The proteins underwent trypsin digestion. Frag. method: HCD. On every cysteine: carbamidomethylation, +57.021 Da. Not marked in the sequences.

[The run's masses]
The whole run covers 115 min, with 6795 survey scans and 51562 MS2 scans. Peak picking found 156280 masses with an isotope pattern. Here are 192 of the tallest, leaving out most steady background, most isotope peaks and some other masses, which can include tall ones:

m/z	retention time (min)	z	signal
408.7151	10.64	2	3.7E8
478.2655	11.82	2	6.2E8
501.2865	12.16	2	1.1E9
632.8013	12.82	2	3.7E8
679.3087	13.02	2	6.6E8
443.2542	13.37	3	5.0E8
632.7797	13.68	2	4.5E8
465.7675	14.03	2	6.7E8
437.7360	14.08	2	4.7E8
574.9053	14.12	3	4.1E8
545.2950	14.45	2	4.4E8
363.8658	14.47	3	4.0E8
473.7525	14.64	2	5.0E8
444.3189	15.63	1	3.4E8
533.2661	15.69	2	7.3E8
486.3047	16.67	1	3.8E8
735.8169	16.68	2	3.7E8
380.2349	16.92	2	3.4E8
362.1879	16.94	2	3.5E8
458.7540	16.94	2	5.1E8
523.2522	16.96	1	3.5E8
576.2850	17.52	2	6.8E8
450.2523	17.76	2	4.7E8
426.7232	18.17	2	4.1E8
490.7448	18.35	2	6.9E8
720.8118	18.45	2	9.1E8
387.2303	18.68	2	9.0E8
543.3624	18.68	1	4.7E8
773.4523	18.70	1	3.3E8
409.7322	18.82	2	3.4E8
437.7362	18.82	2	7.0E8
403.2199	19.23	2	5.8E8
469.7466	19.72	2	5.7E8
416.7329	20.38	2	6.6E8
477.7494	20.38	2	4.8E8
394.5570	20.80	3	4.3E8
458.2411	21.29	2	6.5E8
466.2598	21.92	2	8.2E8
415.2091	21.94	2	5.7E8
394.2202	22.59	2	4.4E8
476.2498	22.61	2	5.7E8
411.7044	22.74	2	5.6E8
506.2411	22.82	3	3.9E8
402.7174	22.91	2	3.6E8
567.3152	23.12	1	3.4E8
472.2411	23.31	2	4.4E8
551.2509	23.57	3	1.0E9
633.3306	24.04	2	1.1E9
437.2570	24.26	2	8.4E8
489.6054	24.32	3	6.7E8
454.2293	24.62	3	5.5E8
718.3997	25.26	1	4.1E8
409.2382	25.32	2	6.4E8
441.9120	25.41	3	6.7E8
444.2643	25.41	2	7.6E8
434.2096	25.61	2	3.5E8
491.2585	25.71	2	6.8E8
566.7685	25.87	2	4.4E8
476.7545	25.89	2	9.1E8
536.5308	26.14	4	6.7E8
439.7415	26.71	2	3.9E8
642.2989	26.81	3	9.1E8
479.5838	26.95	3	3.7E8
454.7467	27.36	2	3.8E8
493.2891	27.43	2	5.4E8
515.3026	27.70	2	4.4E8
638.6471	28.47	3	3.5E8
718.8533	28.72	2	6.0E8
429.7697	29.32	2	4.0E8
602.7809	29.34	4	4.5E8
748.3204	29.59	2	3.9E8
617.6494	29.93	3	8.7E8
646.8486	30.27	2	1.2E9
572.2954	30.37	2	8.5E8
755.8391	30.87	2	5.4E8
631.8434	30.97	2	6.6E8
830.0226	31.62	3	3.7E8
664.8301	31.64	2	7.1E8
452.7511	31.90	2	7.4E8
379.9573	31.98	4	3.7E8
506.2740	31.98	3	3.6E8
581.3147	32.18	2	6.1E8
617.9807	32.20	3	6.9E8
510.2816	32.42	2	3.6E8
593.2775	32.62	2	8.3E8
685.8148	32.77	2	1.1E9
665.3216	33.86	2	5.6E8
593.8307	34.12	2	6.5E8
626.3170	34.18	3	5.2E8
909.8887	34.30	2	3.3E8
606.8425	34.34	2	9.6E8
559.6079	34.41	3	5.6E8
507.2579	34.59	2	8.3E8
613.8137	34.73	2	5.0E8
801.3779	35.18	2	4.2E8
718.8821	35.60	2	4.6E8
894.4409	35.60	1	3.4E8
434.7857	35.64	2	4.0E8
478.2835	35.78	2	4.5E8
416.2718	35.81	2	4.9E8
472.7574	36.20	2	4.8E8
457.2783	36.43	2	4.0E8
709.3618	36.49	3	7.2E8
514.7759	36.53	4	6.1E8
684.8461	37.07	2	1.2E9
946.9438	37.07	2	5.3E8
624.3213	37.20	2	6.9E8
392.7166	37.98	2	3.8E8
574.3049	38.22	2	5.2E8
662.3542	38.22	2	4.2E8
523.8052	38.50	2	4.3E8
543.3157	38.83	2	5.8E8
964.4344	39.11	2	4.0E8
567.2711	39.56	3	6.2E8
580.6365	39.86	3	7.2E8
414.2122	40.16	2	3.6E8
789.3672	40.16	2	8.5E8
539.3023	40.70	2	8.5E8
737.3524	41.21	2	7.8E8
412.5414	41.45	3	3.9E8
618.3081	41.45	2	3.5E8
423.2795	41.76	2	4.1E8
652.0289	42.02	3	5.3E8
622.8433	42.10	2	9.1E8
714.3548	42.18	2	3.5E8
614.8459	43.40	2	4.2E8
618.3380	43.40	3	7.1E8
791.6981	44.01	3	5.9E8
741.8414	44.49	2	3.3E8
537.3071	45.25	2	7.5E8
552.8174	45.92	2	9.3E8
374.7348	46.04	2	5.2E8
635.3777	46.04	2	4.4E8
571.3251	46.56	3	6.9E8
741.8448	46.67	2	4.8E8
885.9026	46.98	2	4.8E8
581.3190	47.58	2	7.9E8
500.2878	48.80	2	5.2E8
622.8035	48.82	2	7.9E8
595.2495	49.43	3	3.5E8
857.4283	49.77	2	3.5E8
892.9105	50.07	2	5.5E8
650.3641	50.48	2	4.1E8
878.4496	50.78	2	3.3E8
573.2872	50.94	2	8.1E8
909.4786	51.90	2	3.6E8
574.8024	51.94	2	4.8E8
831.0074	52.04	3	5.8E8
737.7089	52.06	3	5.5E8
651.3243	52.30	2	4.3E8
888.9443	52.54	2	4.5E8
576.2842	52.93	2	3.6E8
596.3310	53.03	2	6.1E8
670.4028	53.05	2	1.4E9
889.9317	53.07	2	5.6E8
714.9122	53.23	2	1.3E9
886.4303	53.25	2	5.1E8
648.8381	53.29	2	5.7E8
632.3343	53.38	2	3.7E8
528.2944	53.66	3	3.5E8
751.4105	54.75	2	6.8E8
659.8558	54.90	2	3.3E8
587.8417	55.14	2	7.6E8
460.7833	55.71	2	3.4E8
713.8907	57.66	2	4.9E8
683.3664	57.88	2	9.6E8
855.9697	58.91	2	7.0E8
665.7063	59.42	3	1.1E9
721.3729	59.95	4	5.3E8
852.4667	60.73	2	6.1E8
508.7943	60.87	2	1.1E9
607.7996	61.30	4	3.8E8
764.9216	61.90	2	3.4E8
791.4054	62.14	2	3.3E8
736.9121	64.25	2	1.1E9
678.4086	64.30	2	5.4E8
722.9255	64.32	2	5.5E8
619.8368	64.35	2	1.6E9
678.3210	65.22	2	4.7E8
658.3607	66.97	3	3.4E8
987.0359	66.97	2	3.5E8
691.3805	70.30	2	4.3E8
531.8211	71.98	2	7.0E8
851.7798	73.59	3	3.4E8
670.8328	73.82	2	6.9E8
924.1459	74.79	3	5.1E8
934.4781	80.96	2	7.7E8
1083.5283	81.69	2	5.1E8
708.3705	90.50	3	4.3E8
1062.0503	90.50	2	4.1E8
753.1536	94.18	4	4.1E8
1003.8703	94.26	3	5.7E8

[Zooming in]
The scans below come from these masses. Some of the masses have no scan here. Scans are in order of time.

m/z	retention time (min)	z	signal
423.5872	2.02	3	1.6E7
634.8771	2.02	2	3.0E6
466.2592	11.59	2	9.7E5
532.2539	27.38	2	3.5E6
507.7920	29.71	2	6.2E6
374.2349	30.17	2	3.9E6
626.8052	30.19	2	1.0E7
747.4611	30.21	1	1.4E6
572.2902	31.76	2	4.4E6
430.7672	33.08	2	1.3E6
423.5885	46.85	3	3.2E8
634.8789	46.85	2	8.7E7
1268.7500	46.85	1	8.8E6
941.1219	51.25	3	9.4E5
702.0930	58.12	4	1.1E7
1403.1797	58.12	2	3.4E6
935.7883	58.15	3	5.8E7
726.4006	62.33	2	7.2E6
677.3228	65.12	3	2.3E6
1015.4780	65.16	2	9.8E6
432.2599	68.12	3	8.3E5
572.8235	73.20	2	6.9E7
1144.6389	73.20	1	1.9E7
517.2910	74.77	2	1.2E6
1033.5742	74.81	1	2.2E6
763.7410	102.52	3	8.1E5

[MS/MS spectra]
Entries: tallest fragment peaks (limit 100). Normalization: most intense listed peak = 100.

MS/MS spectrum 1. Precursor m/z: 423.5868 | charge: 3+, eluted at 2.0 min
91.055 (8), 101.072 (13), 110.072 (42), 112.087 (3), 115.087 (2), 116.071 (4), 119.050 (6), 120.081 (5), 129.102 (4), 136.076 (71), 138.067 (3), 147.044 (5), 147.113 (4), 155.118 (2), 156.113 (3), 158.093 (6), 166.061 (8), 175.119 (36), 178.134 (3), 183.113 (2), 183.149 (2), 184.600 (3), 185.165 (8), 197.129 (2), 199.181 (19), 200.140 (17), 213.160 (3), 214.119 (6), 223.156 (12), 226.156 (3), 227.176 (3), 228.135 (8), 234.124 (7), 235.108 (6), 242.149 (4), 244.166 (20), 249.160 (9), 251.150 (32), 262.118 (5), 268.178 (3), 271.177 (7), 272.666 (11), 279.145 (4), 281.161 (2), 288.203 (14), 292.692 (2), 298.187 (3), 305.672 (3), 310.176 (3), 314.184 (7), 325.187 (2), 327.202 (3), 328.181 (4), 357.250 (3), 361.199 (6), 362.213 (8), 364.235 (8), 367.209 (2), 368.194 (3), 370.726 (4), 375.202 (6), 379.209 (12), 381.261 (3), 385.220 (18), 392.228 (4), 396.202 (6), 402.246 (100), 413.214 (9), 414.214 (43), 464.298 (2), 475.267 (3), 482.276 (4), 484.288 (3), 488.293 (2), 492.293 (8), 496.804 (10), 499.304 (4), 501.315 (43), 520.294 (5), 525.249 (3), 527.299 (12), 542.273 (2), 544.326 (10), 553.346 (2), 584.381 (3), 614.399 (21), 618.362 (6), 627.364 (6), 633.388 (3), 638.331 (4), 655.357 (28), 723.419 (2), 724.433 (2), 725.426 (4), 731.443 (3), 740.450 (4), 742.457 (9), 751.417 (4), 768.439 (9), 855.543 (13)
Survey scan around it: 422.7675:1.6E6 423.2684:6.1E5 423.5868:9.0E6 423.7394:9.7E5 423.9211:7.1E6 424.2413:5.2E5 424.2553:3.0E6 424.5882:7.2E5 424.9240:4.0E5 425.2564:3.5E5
Fragment annotation:
mz,ion
175.119,y1 +R
288.203,y2 +I
402.246,y3 +N
501.315,y4 +V
614.399,y5 +L
742.457,y6 +Q
855.543,y7 +L
496.804,y8^2 +H
553.346,y9^2 +I
414.214,b3 +YIH
527.299,b4 +L
655.357,b5 +Q
328.181,b5^2
768.439,b6 +L
158.093,y1-17
271.177,y2-17
385.220,y3-17
484.288,y4-17
725.426,y6-17
488.293,y8-17^2
396.202,b3-18
638.331,b5-17
751.417,b6-17
482.276,b8-18^2
249.160,a2
499.304,a4
627.364,a5
740.450,a6
185.165,internal-LV-28
200.140,internal-NI-28
213.160,internal-LV
214.119,internal-VN
223.156,internal-IH-28
228.135,internal-NI
242.149,internal-LQ
251.150,internal-IH
327.202,internal-LVN
364.235,internal-IHL
379.209,internal-HLQ
492.293,internal-IHLQ
101.072,imm Q
110.072,imm H
112.087,imm R-17
136.076,imm Y
Candidates:
1. YIHLQLVNIR, probability 99%

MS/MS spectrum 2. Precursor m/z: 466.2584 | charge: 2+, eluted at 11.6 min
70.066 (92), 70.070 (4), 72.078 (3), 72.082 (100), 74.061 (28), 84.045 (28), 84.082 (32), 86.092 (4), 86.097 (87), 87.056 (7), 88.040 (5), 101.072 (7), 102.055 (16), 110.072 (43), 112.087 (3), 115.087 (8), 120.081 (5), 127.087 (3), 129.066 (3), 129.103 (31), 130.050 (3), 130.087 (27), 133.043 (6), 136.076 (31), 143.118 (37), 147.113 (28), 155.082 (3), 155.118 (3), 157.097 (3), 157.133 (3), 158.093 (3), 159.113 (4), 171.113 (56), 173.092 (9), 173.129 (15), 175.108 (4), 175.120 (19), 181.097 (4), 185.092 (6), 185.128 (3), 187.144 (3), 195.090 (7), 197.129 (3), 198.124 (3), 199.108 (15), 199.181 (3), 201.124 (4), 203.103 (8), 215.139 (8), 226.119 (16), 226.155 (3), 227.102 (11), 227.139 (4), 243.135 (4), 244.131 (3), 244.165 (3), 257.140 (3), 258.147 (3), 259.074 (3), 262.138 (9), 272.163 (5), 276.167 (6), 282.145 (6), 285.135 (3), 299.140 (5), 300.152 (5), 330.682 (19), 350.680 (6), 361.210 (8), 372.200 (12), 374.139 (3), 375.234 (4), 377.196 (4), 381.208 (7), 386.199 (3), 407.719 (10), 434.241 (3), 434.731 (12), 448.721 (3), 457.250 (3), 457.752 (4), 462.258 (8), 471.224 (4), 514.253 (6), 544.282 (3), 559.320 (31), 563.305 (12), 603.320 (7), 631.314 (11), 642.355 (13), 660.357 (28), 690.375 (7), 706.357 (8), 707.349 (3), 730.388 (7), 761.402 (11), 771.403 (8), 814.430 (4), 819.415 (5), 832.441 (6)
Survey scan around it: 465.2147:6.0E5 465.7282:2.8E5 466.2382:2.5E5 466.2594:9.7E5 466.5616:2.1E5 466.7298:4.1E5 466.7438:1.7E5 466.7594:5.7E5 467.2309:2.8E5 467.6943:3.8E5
Fragment annotation:
mz,ion
147.113,y1 +K
262.138,y2 +D
361.210,y3 +V
462.258,y4 +T
563.305,y5 +T
660.357,y6 +P
330.682,y6^2
761.402,y7 +T
381.208,y7^2
832.441,y8 +A
171.113,b2 +VA
272.163,b3 +T
129.103,y1-18
130.087,y1-17
244.131,y2-18
642.355,y6-18
372.200,y7-18^2
814.430,y8-18
407.719,y8-18^2
143.118,a2
244.165,a3
457.250,parent-18^2
457.752,parent-17^2
155.082,internal-AT-18
173.092,internal-AT
173.129,internal-TV-28
175.108,internal-TT-28
181.097,internal-TP-18
185.092,internal-TT-18
199.108,internal-TP
201.124,internal-TV
203.103,internal-TT
514.253,internal-PTTVD
70.066,imm P
72.082,imm V
74.061,imm T
84.082,imm K-17
88.040,imm D
Candidates:
1. VATPTTVDK, probability 99%

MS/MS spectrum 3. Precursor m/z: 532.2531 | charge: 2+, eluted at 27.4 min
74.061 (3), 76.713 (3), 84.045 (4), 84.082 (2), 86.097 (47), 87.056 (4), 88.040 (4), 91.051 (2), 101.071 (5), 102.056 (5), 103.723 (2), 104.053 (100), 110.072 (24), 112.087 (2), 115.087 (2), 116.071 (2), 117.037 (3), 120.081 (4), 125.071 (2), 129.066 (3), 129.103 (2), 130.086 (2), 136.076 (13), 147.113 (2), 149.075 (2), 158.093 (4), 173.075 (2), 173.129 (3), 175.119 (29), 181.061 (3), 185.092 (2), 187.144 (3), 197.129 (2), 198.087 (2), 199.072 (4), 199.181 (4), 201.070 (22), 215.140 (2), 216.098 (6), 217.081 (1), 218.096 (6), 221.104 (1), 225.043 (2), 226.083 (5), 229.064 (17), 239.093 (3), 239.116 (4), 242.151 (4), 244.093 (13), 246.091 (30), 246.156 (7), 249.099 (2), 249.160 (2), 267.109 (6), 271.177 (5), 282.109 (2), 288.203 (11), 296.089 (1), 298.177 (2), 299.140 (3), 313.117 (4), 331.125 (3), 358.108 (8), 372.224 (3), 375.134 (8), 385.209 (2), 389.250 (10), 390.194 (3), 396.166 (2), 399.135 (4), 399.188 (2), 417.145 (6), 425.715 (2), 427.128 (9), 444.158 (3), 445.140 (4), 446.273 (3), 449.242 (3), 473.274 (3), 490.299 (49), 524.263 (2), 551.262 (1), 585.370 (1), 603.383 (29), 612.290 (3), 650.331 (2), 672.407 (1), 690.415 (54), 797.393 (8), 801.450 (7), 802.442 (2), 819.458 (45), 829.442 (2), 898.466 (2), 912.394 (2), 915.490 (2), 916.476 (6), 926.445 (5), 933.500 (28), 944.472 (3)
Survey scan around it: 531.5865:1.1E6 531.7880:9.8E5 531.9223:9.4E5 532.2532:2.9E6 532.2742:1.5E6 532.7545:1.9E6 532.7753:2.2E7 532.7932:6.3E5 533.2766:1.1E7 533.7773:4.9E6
Fragment annotation:
mz,ion
175.119,y1 +R
551.262,y4 +NFD
650.331,y5 +V
797.393,y6 +F
926.445,y7 +E
267.109,b2 +HE
158.093,y1-17
390.194,y6-18^2
249.099,b2-18
396.166,b3-18
239.116,a2
84.045,imm E-18
87.056,imm N
88.040,imm D
102.056,imm E
110.072,imm H
112.087,imm R-17
120.081,imm F
Candidates:
1. HEFVNFDR, probability 90%

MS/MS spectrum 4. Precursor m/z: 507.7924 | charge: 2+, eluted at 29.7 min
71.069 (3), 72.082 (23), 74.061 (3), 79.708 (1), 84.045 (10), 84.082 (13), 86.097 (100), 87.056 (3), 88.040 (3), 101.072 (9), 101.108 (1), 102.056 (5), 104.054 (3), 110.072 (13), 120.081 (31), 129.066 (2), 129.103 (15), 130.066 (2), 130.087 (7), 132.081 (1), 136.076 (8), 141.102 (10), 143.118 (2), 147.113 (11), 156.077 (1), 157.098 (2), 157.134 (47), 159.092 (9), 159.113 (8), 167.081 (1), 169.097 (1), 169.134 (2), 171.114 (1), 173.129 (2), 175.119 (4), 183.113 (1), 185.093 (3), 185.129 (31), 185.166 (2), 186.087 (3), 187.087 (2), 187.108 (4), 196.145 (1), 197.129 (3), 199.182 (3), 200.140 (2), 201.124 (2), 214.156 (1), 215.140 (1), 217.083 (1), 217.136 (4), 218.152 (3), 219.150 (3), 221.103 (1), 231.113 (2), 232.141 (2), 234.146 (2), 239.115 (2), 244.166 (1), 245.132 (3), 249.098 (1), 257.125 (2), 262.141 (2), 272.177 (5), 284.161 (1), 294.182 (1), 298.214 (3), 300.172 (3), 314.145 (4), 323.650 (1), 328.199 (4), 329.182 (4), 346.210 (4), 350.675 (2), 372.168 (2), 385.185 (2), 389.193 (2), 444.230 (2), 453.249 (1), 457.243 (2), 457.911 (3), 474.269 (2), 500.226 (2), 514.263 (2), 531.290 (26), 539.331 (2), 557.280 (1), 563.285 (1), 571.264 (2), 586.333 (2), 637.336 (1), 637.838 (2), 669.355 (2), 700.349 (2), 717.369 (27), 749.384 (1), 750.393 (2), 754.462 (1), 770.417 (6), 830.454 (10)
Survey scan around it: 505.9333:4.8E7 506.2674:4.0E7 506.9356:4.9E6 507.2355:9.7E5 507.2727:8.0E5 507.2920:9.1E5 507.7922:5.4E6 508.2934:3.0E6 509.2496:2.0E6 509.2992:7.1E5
Fragment annotation:
mz,ion
147.113,y1 +K
218.152,y2 +A
346.210,y3 +Q
474.269,y4 +Q
531.290,y5 +G
717.369,y6 +W
830.454,y7 +I
185.129,b2 +AI
298.214,b3 +I
129.103,y1-18
130.087,y1-17
200.140,y2-18
201.124,y2-17
328.199,y3-18
329.182,y3-17
457.243,y4-17
514.263,y5-17
700.349,y6-17
350.675,y6-17^2
157.134,a2
186.087,internal-GQ
257.125,internal-QQ
272.177,internal-IW-28
300.172,internal-IW
314.145,internal-GQQ
372.168,internal-WGQ
385.185,internal-GQQA
500.226,internal-WGQQ
84.045,imm Q-17
84.082,imm K-17
86.097,imm L/I
101.072,imm Q
101.108,imm K
159.092,imm W
Candidates:
1. AIIWGQQAK, probability 99%

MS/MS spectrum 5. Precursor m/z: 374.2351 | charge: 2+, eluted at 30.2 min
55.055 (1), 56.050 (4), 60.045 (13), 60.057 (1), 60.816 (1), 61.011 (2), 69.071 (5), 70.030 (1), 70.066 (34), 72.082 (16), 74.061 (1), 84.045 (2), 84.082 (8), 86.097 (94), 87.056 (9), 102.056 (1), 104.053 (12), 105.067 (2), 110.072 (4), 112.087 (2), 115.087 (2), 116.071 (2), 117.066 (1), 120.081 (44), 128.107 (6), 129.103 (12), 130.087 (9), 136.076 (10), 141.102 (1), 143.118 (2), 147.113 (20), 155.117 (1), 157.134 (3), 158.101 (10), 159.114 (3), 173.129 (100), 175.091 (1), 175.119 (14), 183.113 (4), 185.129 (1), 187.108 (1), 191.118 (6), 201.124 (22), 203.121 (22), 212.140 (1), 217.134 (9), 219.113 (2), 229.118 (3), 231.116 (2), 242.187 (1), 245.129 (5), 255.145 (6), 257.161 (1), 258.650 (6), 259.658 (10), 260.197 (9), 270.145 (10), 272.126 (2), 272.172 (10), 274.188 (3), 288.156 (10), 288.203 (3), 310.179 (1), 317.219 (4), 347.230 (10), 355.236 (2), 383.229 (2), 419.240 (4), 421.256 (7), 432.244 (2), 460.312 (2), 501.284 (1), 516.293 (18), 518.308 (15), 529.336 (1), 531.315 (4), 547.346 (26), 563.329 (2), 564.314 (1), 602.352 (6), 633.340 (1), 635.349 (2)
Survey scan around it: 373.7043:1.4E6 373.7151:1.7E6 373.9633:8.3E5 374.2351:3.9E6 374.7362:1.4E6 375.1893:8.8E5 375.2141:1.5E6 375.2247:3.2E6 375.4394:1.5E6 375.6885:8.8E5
Fragment annotation:
mz,ion
147.113,y1 +K
260.197,y2 +I
347.230,y3 +S
460.312,y4 +L
547.346,y5 +S
201.124,b2 +SI
288.156,b3 +S
129.103,y1-18
130.087,y1-17
242.187,y2-18
529.336,y5-18
183.113,b2-18
270.145,b3-18
383.229,b4-18
60.045,a1
173.129,a2
84.082,imm K-17
86.097,imm L/I
Candidates:
1. SISLSIK, probability 95%

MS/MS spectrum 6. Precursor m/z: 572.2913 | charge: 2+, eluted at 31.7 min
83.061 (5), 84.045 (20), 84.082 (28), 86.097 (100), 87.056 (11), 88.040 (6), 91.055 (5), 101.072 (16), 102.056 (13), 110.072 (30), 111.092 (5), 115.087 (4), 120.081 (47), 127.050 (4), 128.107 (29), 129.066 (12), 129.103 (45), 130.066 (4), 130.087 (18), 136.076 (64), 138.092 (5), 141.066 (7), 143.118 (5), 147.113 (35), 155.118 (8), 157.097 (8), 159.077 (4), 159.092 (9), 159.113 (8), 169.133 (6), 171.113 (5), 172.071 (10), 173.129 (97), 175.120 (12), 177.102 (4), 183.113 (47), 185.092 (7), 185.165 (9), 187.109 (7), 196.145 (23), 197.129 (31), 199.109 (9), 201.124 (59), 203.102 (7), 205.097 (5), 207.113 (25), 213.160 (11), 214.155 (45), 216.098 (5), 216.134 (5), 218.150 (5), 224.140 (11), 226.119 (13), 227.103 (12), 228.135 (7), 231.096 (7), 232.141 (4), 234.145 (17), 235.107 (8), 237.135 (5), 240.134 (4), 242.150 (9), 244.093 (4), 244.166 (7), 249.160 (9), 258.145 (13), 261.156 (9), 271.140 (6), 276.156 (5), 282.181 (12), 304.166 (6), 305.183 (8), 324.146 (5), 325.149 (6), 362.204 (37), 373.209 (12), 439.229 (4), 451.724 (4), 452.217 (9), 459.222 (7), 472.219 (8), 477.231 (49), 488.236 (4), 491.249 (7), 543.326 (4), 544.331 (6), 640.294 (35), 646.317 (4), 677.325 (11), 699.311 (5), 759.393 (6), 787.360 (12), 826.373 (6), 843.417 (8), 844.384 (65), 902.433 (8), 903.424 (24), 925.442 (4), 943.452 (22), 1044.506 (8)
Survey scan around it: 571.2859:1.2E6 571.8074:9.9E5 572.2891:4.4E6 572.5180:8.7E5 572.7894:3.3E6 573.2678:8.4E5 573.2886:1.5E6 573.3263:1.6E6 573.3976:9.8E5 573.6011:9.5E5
Fragment annotation:
mz,ion
147.113,y1 +K
234.145,y2 +S
305.183,y3 +A
362.204,y4 +G
477.231,y5 +N(deam)
640.294,y6 +Y
787.360,y7 +F
844.384,y8 +G
943.452,y9 +V
1044.506,y10 +T
201.124,b2 +VT
129.103,y1-18
130.087,y1-17
216.134,y2-18
459.222,y5-18
826.373,y8-18
925.442,y9-18
183.113,b2-18
282.181,b3-18
173.129,a2
101.072,internal-GA-28
129.066,internal-GA
141.066,internal-AS-18
157.097,internal-VG
159.077,internal-AS
177.102,internal-GF-28
205.097,internal-GF
216.098,internal-GAS
240.134,internal-TVG-18
244.093,internal-N(deam)GA
258.145,internal-TVG
304.166,internal-VGF
84.082,imm K-17
120.081,imm F
136.076,imm Y
Candidates:
1. VTVGFYN(deam)GASK, probability 99%

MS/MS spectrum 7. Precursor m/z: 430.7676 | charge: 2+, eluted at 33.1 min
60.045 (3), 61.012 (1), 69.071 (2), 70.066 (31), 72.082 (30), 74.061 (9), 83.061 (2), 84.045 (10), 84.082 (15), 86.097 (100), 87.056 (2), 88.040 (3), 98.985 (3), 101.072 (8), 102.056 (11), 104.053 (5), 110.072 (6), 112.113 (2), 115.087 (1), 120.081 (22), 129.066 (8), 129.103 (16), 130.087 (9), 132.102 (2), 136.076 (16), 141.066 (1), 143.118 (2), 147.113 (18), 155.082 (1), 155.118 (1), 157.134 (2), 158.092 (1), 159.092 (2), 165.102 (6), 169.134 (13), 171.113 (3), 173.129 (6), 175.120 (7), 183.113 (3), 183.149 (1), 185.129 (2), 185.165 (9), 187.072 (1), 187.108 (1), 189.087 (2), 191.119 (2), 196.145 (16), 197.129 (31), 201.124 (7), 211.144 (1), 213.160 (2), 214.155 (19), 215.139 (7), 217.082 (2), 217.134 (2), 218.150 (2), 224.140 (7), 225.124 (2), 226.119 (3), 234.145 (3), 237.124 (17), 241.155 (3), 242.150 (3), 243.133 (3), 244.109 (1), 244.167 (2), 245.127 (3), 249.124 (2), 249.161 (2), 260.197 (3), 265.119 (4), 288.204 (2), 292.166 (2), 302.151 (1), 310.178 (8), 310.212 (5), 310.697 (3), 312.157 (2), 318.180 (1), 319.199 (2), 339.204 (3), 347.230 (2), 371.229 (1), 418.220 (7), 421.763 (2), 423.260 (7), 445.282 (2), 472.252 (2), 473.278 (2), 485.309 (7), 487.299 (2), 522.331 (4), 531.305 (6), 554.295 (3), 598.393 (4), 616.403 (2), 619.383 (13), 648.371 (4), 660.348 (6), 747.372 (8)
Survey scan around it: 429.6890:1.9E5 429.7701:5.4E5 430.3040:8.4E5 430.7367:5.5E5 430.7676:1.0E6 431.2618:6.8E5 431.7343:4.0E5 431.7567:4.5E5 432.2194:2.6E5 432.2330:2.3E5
Fragment annotation:
mz,ion
147.113,y1 +K
310.178,y2 +Y
423.260,y3 +L
522.331,y4 +V
619.383,y5 +P
242.150,b2 +QI
339.204,b3 +P
129.103,y1-18
130.087,y1-17
292.166,y2-18
224.140,b2-18
225.124,b2-17
101.072,a1
214.155,a2
421.763,parent-18^2
169.134,internal-PV-28
183.149,internal-IP-28
185.165,internal-VL-28
197.129,internal-PV
211.144,internal-IP
213.160,internal-VL
310.212,internal-IPV
473.278,internal-PVLY
70.066,imm P
72.082,imm V
84.045,imm Q-17
84.082,imm K-17
86.097,imm L/I
136.076,imm Y
Candidates:
1. QIPVLYK, probability 98%

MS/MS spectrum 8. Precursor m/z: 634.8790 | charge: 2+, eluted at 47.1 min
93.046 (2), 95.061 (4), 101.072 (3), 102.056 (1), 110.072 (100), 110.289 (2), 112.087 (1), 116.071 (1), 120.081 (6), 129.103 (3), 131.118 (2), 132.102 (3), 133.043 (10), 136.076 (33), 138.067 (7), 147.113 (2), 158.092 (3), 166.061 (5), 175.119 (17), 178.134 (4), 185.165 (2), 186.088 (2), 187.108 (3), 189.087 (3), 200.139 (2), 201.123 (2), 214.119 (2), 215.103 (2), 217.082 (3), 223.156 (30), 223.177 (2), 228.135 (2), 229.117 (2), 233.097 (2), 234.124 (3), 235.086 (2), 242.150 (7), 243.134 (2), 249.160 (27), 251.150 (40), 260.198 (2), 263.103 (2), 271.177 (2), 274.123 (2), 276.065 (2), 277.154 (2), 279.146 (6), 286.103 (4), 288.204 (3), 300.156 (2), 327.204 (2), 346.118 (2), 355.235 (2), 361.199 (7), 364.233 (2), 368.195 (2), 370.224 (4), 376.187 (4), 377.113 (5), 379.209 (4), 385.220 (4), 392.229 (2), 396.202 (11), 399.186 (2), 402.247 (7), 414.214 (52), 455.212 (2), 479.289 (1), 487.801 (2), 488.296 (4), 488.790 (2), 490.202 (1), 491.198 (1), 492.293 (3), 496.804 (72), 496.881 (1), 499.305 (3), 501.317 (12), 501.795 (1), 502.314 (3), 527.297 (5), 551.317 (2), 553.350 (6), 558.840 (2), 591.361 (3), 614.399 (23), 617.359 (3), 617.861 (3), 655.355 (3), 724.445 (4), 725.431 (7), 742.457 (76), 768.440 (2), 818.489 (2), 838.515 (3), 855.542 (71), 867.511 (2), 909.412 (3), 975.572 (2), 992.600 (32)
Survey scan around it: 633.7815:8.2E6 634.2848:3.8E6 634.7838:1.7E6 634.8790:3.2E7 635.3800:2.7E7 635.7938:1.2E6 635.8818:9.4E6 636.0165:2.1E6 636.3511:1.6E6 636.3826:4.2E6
Same neutral mass as scan 1, at another charge, but 45 min later. Shared peaks include scan 1's y2, y3, y4, y5, y6, y7, y8^2 and y9^2.
Fragment annotation:
mz,ion
175.119,y1 +R
288.204,y2 +I
402.247,y3 +N
501.317,y4 +V
614.399,y5 +L
742.457,y6 +Q
855.542,y7 +L
992.600,y8 +H
496.804,y8^2
553.350,y9^2 +I
277.154,b2 +YI
414.214,b3 +H
527.297,b4 +L
655.355,b5 +Q
768.440,b6 +L
867.511,b7 +V
158.092,y1-17
271.177,y2-17
385.220,y3-17
725.431,y6-17
838.515,y7-17
975.572,y8-17
488.296,y8-17^2
396.202,b3-18
249.160,a2
499.305,a4
200.139,internal-NI-28
214.119,internal-VN
223.156,internal-IH-28
228.135,internal-NI
242.150,internal-LQ
251.150,internal-IH
327.204,internal-LVN
355.235,internal-LQL
364.233,internal-IHL
379.209,internal-HLQ
492.293,internal-IHLQ
101.072,imm Q
110.072,imm H
112.087,imm R-17
136.076,imm Y
Candidates:
1. YIHLQLVNIR, probability 99%

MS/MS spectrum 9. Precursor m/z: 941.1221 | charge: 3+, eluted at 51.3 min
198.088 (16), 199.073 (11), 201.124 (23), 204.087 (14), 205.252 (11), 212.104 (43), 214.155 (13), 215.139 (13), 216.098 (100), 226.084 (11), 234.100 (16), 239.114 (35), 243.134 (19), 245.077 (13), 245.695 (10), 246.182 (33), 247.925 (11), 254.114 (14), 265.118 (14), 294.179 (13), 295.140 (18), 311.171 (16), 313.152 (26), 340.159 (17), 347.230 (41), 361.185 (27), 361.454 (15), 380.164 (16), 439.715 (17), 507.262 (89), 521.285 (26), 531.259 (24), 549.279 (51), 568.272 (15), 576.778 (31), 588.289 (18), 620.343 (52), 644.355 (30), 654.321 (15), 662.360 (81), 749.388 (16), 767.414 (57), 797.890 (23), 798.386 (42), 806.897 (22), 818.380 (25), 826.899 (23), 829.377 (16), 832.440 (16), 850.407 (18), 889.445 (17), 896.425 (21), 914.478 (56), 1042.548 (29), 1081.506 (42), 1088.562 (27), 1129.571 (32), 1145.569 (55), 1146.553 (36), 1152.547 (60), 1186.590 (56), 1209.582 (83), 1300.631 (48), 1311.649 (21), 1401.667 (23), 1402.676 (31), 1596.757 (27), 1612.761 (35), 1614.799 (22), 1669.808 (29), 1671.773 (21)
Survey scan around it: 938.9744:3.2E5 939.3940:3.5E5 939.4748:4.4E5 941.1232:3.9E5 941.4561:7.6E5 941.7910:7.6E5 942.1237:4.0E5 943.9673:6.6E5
Fragment annotation:
mz,ion
246.182,y2 +VK
347.230,y3 +T
507.262,y4 +C
620.343,y5 +L
767.414,y6 +F
914.478,y7 +F
1042.548,y8 +Q
1129.571,y9 +S
1186.590,y10 +G
1300.631,y11 +N
1401.667,y12 +T
1612.761,y14 +PN
806.897,y14^2
1669.808,y15 +G
239.114,b2 +HT
549.279,b6
662.360,b7 +L
749.388,b8 +S
896.425,b9 +M(ox)
1081.506,b11 +AN
1152.547,b12 +A
576.778,b12^2
1209.582,b13 +G
818.380,b17^2
797.890,y14-18^2
798.386,y14-17^2
826.899,y15-17^2
531.259,b6-18
644.355,b7-18
439.715,b9-18^2
568.272,b12-17^2
1145.569,b13-64
1402.676,b15-18
521.285,a6
198.088,internal-NT-18
201.124,internal-LS
212.104,internal-PN
216.098,internal-NT
295.140,internal-PNT-18
311.171,internal-GPGV
313.152,internal-PNT
340.159,internal-NAGP
Candidates:
1. HTGPGVLSM(ox)ANAGPNTNGSQFFLCTVK, probability 99%

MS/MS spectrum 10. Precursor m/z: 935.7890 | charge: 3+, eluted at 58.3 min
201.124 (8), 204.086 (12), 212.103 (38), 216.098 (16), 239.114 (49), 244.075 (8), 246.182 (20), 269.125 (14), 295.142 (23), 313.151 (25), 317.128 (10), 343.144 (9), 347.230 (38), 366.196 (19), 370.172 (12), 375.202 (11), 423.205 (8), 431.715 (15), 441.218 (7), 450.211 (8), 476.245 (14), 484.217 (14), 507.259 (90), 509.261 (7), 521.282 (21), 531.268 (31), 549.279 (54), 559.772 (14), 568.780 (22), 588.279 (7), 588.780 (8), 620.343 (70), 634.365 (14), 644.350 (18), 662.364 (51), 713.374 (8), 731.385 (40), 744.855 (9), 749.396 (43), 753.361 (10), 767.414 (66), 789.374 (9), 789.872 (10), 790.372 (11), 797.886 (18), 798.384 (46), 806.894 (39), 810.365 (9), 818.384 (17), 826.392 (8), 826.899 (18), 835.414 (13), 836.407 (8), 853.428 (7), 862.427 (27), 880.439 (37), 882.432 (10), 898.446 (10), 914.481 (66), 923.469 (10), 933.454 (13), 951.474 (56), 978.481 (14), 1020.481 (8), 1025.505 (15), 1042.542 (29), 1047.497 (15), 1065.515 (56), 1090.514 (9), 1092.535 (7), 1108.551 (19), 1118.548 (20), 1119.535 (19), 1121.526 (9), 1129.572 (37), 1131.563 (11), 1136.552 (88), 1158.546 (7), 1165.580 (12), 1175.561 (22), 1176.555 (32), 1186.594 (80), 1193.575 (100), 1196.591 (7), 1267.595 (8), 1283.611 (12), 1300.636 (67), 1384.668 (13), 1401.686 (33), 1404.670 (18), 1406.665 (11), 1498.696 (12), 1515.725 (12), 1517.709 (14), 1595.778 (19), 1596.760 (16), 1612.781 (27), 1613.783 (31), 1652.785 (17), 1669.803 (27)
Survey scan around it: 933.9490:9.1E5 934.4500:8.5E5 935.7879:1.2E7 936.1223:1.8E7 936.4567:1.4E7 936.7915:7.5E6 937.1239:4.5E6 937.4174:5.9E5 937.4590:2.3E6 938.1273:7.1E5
Relative to scan 9, the neutral mass is about 16.00 Da lighter. Recurring here: scan 9's y8, y9, y10, y11, y12, y14, y14^2 and y15. Shifted by that mass, divided by the ion's charge: that scan's b9 to 880.439, b11 to 1065.515, b12 to 1136.552, b12^2 to 568.780, b13 to 1193.575.
Fragment annotation:
mz,ion
246.182,y2 +VK
347.230,y3 +T
507.259,y4 +C
620.343,y5 +L
767.414,y6 +F
914.481,y7 +F
1042.542,y8 +Q
1129.572,y9 +S
1186.594,y10 +G
1300.636,y11 +N
1401.686,y12 +T
1515.725,y13 +N
1612.781,y14 +P
806.894,y14^2
1669.803,y15 +G
239.114,b2 +HT
450.211,b5 +GPG
549.279,b6 +V
662.364,b7 +L
749.396,b8 +S
375.202,b8^2
880.439,b9 +M
951.474,b10 +A
476.245,b10^2
1065.515,b11 +N
1136.552,b12 +A
568.780,b12^2
1193.575,b13 +G
1404.670,b15 +PN
753.361,b16^2 +T
1025.505,y8-17
1283.611,y11-17
1384.668,y12-17
1498.696,y13-17
797.886,y14-18^2
798.384,y14-17^2
1652.785,y15-17
826.392,y15-18^2
826.899,y15-17^2
531.268,b6-18
644.350,b7-18
731.385,b8-18
366.196,b8-18^2
862.427,b9-18
431.715,b9-18^2
933.454,b10-18
1047.497,b11-18
1118.548,b12-18
1119.535,b12-17
559.772,b12-18^2
1175.561,b13-18
1176.555,b13-17
588.780,b13-17^2
744.855,b16-17^2
521.282,a6
634.365,a7
1108.551,a12
1165.580,a13
201.124,internal-LS
212.103,internal-PN
216.098,internal-NT
269.125,internal-GPN
295.142,internal-FF
313.151,internal-PNT
317.128,internal-MAN
370.172,internal-GPNT
423.205,internal-QFF
484.217,internal-PNTNG
1613.783,y14 M+1
Candidates:
1. HTGPGVLSMANAGPNTNGSQFFLCTVK, probability 99%

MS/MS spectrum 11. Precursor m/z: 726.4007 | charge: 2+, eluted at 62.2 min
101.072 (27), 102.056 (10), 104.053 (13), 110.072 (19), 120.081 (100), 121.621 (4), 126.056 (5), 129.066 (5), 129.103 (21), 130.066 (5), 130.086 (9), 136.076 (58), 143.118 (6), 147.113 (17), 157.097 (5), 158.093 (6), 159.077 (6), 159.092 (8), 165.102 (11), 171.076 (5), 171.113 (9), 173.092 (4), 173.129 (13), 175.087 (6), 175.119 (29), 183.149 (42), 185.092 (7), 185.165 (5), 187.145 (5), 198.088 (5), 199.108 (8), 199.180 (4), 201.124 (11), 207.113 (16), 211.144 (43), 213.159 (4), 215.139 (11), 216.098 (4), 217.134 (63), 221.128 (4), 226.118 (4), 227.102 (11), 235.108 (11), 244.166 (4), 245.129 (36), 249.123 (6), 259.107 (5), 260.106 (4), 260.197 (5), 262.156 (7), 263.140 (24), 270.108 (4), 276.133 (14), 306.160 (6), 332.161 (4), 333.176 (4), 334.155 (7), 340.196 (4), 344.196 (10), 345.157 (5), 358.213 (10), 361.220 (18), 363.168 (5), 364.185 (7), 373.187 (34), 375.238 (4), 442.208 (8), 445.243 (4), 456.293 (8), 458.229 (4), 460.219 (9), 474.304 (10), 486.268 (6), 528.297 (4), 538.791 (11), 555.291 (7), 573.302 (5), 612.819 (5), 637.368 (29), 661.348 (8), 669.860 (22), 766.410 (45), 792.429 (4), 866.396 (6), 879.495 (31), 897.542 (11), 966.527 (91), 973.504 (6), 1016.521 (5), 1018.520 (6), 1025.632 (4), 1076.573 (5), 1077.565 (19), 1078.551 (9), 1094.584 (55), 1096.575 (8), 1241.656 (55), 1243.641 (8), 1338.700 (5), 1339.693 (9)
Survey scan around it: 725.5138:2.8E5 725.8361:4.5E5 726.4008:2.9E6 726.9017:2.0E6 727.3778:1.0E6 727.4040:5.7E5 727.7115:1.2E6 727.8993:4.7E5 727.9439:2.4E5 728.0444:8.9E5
Fragment annotation:
mz,ion
175.119,y1 +R
361.220,y3 +SV
474.304,y4 +L
637.368,y5 +Y
766.410,y6 +E
879.495,y7 +I
966.527,y8 +S
1094.584,y9 +Q
1241.656,y10 +F
1338.700,y11 +P
669.860,y11^2
211.144,b2 +LP
358.213,b3 +F
486.268,b4 +Q
573.302,b5 +S
158.093,y1-17
344.196,y3-17
456.293,y4-18
1076.573,y9-18
1077.565,y9-17
538.791,y9-18^2
612.819,y10-17^2
661.348,y11-17^2
555.291,b5-18
183.149,a2
173.129,internal-SI-28
198.088,internal-QS-18
201.124,internal-SI
216.098,internal-QS
217.134,internal-PF-28
245.129,internal-PF
276.133,internal-FQ
345.157,internal-FQS-18
363.168,internal-FQS
364.185,internal-YLS
373.187,internal-PFQ
460.219,internal-PFQS
101.072,imm Q
102.056,imm E
120.081,imm F
136.076,imm Y
1339.693,y11 M+1
Candidates:
1. LPFQSIEYLSVR, probability 99%

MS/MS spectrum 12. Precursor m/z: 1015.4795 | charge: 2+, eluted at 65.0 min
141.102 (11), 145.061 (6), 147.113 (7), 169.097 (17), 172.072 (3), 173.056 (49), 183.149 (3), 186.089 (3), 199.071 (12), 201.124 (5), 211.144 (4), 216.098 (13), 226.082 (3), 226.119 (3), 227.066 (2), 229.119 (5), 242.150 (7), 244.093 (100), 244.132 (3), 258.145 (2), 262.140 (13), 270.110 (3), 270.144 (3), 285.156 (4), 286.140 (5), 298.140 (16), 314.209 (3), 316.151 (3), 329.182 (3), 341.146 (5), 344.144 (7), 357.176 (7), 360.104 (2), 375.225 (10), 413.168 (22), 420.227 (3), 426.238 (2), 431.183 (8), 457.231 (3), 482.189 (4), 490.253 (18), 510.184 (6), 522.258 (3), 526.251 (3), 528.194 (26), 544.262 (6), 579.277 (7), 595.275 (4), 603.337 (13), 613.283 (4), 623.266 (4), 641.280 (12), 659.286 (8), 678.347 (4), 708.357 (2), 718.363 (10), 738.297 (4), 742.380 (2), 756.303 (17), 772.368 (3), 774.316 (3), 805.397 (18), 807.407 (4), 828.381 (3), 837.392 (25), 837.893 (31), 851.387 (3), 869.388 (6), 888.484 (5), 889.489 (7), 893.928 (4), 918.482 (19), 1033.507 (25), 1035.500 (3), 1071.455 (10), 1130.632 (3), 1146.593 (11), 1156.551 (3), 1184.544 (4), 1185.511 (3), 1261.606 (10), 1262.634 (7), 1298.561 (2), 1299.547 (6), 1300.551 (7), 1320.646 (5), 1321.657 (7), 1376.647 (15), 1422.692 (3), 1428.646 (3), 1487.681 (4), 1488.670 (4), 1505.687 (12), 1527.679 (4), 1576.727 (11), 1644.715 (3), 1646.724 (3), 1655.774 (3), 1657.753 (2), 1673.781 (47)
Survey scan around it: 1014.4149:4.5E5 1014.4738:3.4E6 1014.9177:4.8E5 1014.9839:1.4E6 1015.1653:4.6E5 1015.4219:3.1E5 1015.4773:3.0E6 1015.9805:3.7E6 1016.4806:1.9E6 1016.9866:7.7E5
Fragment annotation:
mz,ion
147.113,y1 +K
262.140,y2 +D
375.225,y3 +L
490.253,y4 +D
603.337,y5 +I
718.363,y6 +D
805.397,y7 +S
918.482,y8 +L
1033.507,y9 +D
1146.593,y10 +I
1376.647,y12 +DD
1505.687,y13 +E
1576.727,y14 +A
1673.781,y15 +P
837.392,y15^2
893.928,y16^2 +L
173.056,b2 +DG
244.093,b3 +A
357.176,b4 +L
244.132,y2-18
1487.681,y13-18
1488.670,y13-17
1655.774,y15-18
828.381,y15-18^2
226.082,b3-18
145.061,a2
216.098,a3
329.182,a4
141.102,internal-PA-28
169.097,internal-PA
183.149,internal-LP-28
201.124,internal-LS
211.144,internal-LP
229.119,internal-DI
242.150,internal-GAL
298.140,internal-PAE
316.151,internal-DLS
344.144,internal-DDI
360.104,internal-EDD
413.168,internal-PAED
457.231,internal-DIDL
528.194,internal-PAEDD
641.280,internal-PAEDDI
837.893,y15^2 M+1
Candidates:
1. DGALPAEDDIDLSDIDLDK, probability 99%

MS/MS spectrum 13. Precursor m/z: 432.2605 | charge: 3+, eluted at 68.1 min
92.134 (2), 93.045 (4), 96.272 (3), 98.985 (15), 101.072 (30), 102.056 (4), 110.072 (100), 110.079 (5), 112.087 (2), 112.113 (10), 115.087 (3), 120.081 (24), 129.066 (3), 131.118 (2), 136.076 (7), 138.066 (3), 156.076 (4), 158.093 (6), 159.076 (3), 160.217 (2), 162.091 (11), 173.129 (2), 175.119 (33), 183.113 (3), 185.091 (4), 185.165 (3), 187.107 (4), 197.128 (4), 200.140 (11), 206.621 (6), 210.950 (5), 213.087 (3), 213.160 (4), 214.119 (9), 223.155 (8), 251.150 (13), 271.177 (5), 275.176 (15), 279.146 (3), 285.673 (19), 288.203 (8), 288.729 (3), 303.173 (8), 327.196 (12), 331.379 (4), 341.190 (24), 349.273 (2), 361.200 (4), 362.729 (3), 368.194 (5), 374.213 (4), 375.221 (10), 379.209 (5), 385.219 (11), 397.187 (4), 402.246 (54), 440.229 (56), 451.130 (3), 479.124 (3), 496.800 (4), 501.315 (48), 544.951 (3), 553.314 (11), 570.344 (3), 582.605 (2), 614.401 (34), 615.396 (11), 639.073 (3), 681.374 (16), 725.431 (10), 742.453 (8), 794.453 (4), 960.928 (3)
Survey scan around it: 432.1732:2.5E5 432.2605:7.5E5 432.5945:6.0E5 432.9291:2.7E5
Relative to scan 8, this peptide measures about 26.02 Da heavier. Recurring here: scan 8's y1, y2, y3, y4, y5, y6 and y8^2. Shifted by that mass: scan 8's b2 to 303.173, b3 to 440.229, b4 to 553.314, b5 to 681.374, b6 to 794.453.
Fragment annotation:
mz,ion
175.119,y1 +R
288.203,y2 +I
402.246,y3 +N
501.315,y4 +V
614.401,y5 +L
742.453,y6 +Q
496.800,y8^2 +HL
303.173,b2 +(+26)-YI
440.229,b3 +H
553.314,b4 +L
681.374,b5 +Q
341.190,b5^2
794.453,b6 +L
158.093,y1-17
271.177,y2-17
385.219,y3-17
725.431,y6-17
162.091,a1
275.176,a2
185.165,internal-LV-28
213.160,internal-LV
214.119,internal-VN
223.155,internal-IH-28
251.150,internal-IH
379.209,internal-HLQ
101.072,imm Q
110.072,imm H
112.087,imm R-17
136.076,imm Y
Candidates:
1. (+26)-YIHLQLVNIR, probability 90%

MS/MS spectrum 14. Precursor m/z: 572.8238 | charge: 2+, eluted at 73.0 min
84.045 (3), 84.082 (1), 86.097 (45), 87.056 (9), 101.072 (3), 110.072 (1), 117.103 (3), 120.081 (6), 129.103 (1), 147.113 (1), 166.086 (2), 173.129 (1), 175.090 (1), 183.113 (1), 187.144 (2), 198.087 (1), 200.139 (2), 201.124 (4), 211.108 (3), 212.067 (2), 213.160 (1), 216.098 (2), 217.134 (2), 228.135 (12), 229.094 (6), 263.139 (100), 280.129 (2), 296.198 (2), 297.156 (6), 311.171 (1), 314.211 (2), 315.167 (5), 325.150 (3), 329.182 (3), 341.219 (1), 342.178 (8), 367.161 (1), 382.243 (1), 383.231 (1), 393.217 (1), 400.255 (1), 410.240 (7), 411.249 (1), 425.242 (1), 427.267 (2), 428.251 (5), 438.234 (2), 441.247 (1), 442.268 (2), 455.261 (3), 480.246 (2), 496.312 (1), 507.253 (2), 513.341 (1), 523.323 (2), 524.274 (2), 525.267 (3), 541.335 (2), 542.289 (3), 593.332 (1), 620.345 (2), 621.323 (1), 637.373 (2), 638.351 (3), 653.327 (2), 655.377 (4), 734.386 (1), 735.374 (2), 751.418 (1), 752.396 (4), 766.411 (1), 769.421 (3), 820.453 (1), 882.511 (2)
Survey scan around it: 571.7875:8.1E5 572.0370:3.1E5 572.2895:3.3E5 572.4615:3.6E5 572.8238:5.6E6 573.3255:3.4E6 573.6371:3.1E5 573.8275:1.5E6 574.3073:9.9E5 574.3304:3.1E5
Fragment annotation:
mz,ion
166.086,y1 +F
263.139,y2 +P
228.135,b2 +VQ
315.167,b3 +S
428.251,b4 +L
541.335,b5 +L
655.377,b6 +N
769.421,b7 +N
882.511,b8 +I
211.108,b2-17
297.156,b3-18
410.240,b4-18
523.323,b5-18
637.373,b6-18
638.351,b6-17
752.396,b7-17
200.139,a2
400.255,a4
513.341,a5
173.129,internal-SL-28
183.113,internal-SL-18
198.087,internal-QS-18
201.124,internal-SL
216.098,internal-QS
229.094,internal-NN
296.198,internal-SLL-18
311.171,internal-QSL-18
314.211,internal-SLL
329.182,internal-QSL
341.219,internal-LLN
342.178,internal-LNN
442.268,internal-QSLL
455.261,internal-LLNN
84.045,imm Q-17
86.097,imm L/I
87.056,imm N
101.072,imm Q
120.081,imm F
Candidates:
1. VQSLLNNIPF, probability 99%

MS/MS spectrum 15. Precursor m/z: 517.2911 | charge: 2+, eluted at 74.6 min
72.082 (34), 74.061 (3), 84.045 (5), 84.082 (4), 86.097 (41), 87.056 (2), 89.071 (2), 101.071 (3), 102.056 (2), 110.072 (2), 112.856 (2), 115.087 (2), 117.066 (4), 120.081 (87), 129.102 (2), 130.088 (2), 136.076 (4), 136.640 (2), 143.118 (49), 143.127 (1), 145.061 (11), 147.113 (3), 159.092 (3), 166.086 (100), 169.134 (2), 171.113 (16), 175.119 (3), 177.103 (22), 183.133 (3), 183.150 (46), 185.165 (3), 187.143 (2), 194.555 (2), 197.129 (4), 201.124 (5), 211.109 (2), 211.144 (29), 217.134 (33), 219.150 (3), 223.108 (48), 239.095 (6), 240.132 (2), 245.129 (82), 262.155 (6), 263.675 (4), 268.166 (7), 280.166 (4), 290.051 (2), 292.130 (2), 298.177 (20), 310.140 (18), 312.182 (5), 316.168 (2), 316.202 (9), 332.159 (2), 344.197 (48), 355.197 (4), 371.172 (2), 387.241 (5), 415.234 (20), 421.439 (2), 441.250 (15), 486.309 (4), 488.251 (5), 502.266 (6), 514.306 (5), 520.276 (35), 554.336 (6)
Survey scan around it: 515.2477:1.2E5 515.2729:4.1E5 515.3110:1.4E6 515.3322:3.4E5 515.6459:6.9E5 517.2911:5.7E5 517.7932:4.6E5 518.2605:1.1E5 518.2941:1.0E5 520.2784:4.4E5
Fragment annotation:
mz,ion
166.086,y1 +F
223.108,y2 +G
310.140,y3 +S
520.276,y5 +PI
171.113,b2 +AV
268.166,b3 +P
415.234,b4 +F
514.306,b5 +V
292.130,y3-18
502.266,y5-18
143.118,a2
387.241,a4
486.309,a5
117.066,internal-SG-28
145.061,internal-SG
169.134,internal-VP-28
183.150,internal-PI-28
197.129,internal-VP
201.124,internal-IS
211.144,internal-PI
217.134,internal-PF-28
245.129,internal-PF
280.166,internal-PIS-18
298.177,internal-PIS
344.197,internal-VPF
355.197,internal-PISG
441.250,internal-PFVP
554.336,internal-PFVPI
72.082,imm V
86.097,imm L/I
120.081,imm F
Candidates:
1. AVPFVPISGF, probability 99%

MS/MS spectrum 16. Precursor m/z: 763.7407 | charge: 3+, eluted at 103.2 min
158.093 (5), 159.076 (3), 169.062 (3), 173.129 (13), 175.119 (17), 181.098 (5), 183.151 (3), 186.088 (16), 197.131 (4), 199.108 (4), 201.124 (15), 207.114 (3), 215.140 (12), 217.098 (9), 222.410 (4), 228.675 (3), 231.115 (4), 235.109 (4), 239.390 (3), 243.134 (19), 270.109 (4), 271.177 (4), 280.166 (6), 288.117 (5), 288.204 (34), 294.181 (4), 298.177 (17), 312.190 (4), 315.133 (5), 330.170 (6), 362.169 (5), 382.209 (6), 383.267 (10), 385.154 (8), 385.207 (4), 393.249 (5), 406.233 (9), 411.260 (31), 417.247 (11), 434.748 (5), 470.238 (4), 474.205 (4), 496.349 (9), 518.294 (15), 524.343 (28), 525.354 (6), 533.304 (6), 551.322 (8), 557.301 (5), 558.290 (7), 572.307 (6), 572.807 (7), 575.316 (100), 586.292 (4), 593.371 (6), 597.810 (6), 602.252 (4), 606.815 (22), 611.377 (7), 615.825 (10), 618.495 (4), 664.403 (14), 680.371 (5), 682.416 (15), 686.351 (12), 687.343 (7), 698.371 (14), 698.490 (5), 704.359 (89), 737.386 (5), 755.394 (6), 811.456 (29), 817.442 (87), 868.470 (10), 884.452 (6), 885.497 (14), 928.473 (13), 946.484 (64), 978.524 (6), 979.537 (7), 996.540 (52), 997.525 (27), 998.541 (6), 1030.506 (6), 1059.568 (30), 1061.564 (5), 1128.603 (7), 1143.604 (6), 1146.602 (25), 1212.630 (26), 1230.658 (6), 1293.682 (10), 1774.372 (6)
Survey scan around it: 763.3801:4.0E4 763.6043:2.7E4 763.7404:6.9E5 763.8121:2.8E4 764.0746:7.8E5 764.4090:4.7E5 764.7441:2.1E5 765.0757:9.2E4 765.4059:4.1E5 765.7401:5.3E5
Fragment annotation:
mz,ion
175.119,y1 +R
288.204,y2 +L
417.247,y3 +E
518.294,y4 +T
575.316,y5 +G
704.359,y6 +E
817.442,y7 +L
946.484,y8 +E
1059.568,y9 +L
1146.602,y10 +S
1293.682,y11 +F
312.190,b3 +IPT
411.260,b4 +V
524.343,b5 +I
611.377,b6 +S
682.416,b7 +A
811.456,b8 +E
868.470,b9 +G
996.540,b10 +Q
1143.604,b11 +F
158.093,y1-17
271.177,y2-17
557.301,y5-18
558.290,y5-17
686.351,y6-18
928.473,y8-18
294.181,b3-18
393.249,b4-18
593.371,b6-18
664.403,b7-18
978.524,b10-18
1212.630,b12-18
183.151,a2
383.267,a4
496.349,a5
159.076,internal-SA
173.129,internal-TV-28
181.098,internal-PT-18
186.088,internal-GQ
199.108,internal-PT
201.124,internal-TV
207.114,internal-FS-28
215.140,internal-LE-28
217.098,internal-FS-18
235.109,internal-FS
243.134,internal-LE
270.109,internal-SAE-18
280.166,internal-PTV-18
288.117,internal-SAE
298.177,internal-PTV
315.133,internal-EGQ
Candidates:
1. IPTVISAEGQFSLELEGTELR, probability 98%

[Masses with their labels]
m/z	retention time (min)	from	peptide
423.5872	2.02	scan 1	YIHLQLVNIR
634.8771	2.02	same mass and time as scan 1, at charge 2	YIHLQLVNIR
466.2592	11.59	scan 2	VATPTTVDK
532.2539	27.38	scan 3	HEFVNFDR
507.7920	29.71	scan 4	AIIWGQQAK
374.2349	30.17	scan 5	SISLSIK
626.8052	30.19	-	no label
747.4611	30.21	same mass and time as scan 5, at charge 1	SISLSIK
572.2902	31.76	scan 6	VTVGFYN(deam)GASK
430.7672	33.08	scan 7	QIPVLYK
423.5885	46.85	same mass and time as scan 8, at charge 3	YIHLQLVNIR
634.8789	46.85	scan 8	YIHLQLVNIR
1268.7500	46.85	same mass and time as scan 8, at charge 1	YIHLQLVNIR
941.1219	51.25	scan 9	HTGPGVLSM(ox)ANAGPNTNGSQFFLCTVK
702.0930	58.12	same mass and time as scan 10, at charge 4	HTGPGVLSMANAGPNTNGSQFFLCTVK
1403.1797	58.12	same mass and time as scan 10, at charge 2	HTGPGVLSMANAGPNTNGSQFFLCTVK
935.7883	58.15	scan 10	HTGPGVLSMANAGPNTNGSQFFLCTVK
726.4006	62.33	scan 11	LPFQSIEYLSVR
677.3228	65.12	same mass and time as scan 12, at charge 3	DGALPAEDDIDLSDIDLDK
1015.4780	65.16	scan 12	DGALPAEDDIDLSDIDLDK
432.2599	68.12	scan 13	(+26)-YIHLQLVNIR
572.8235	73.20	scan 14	VQSLLNNIPF
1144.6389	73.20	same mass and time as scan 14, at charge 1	VQSLLNNIPF
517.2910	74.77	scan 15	AVPFVPISGF
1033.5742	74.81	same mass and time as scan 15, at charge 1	AVPFVPISGF
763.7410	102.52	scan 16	IPTVISAEGQFSLELEGTELR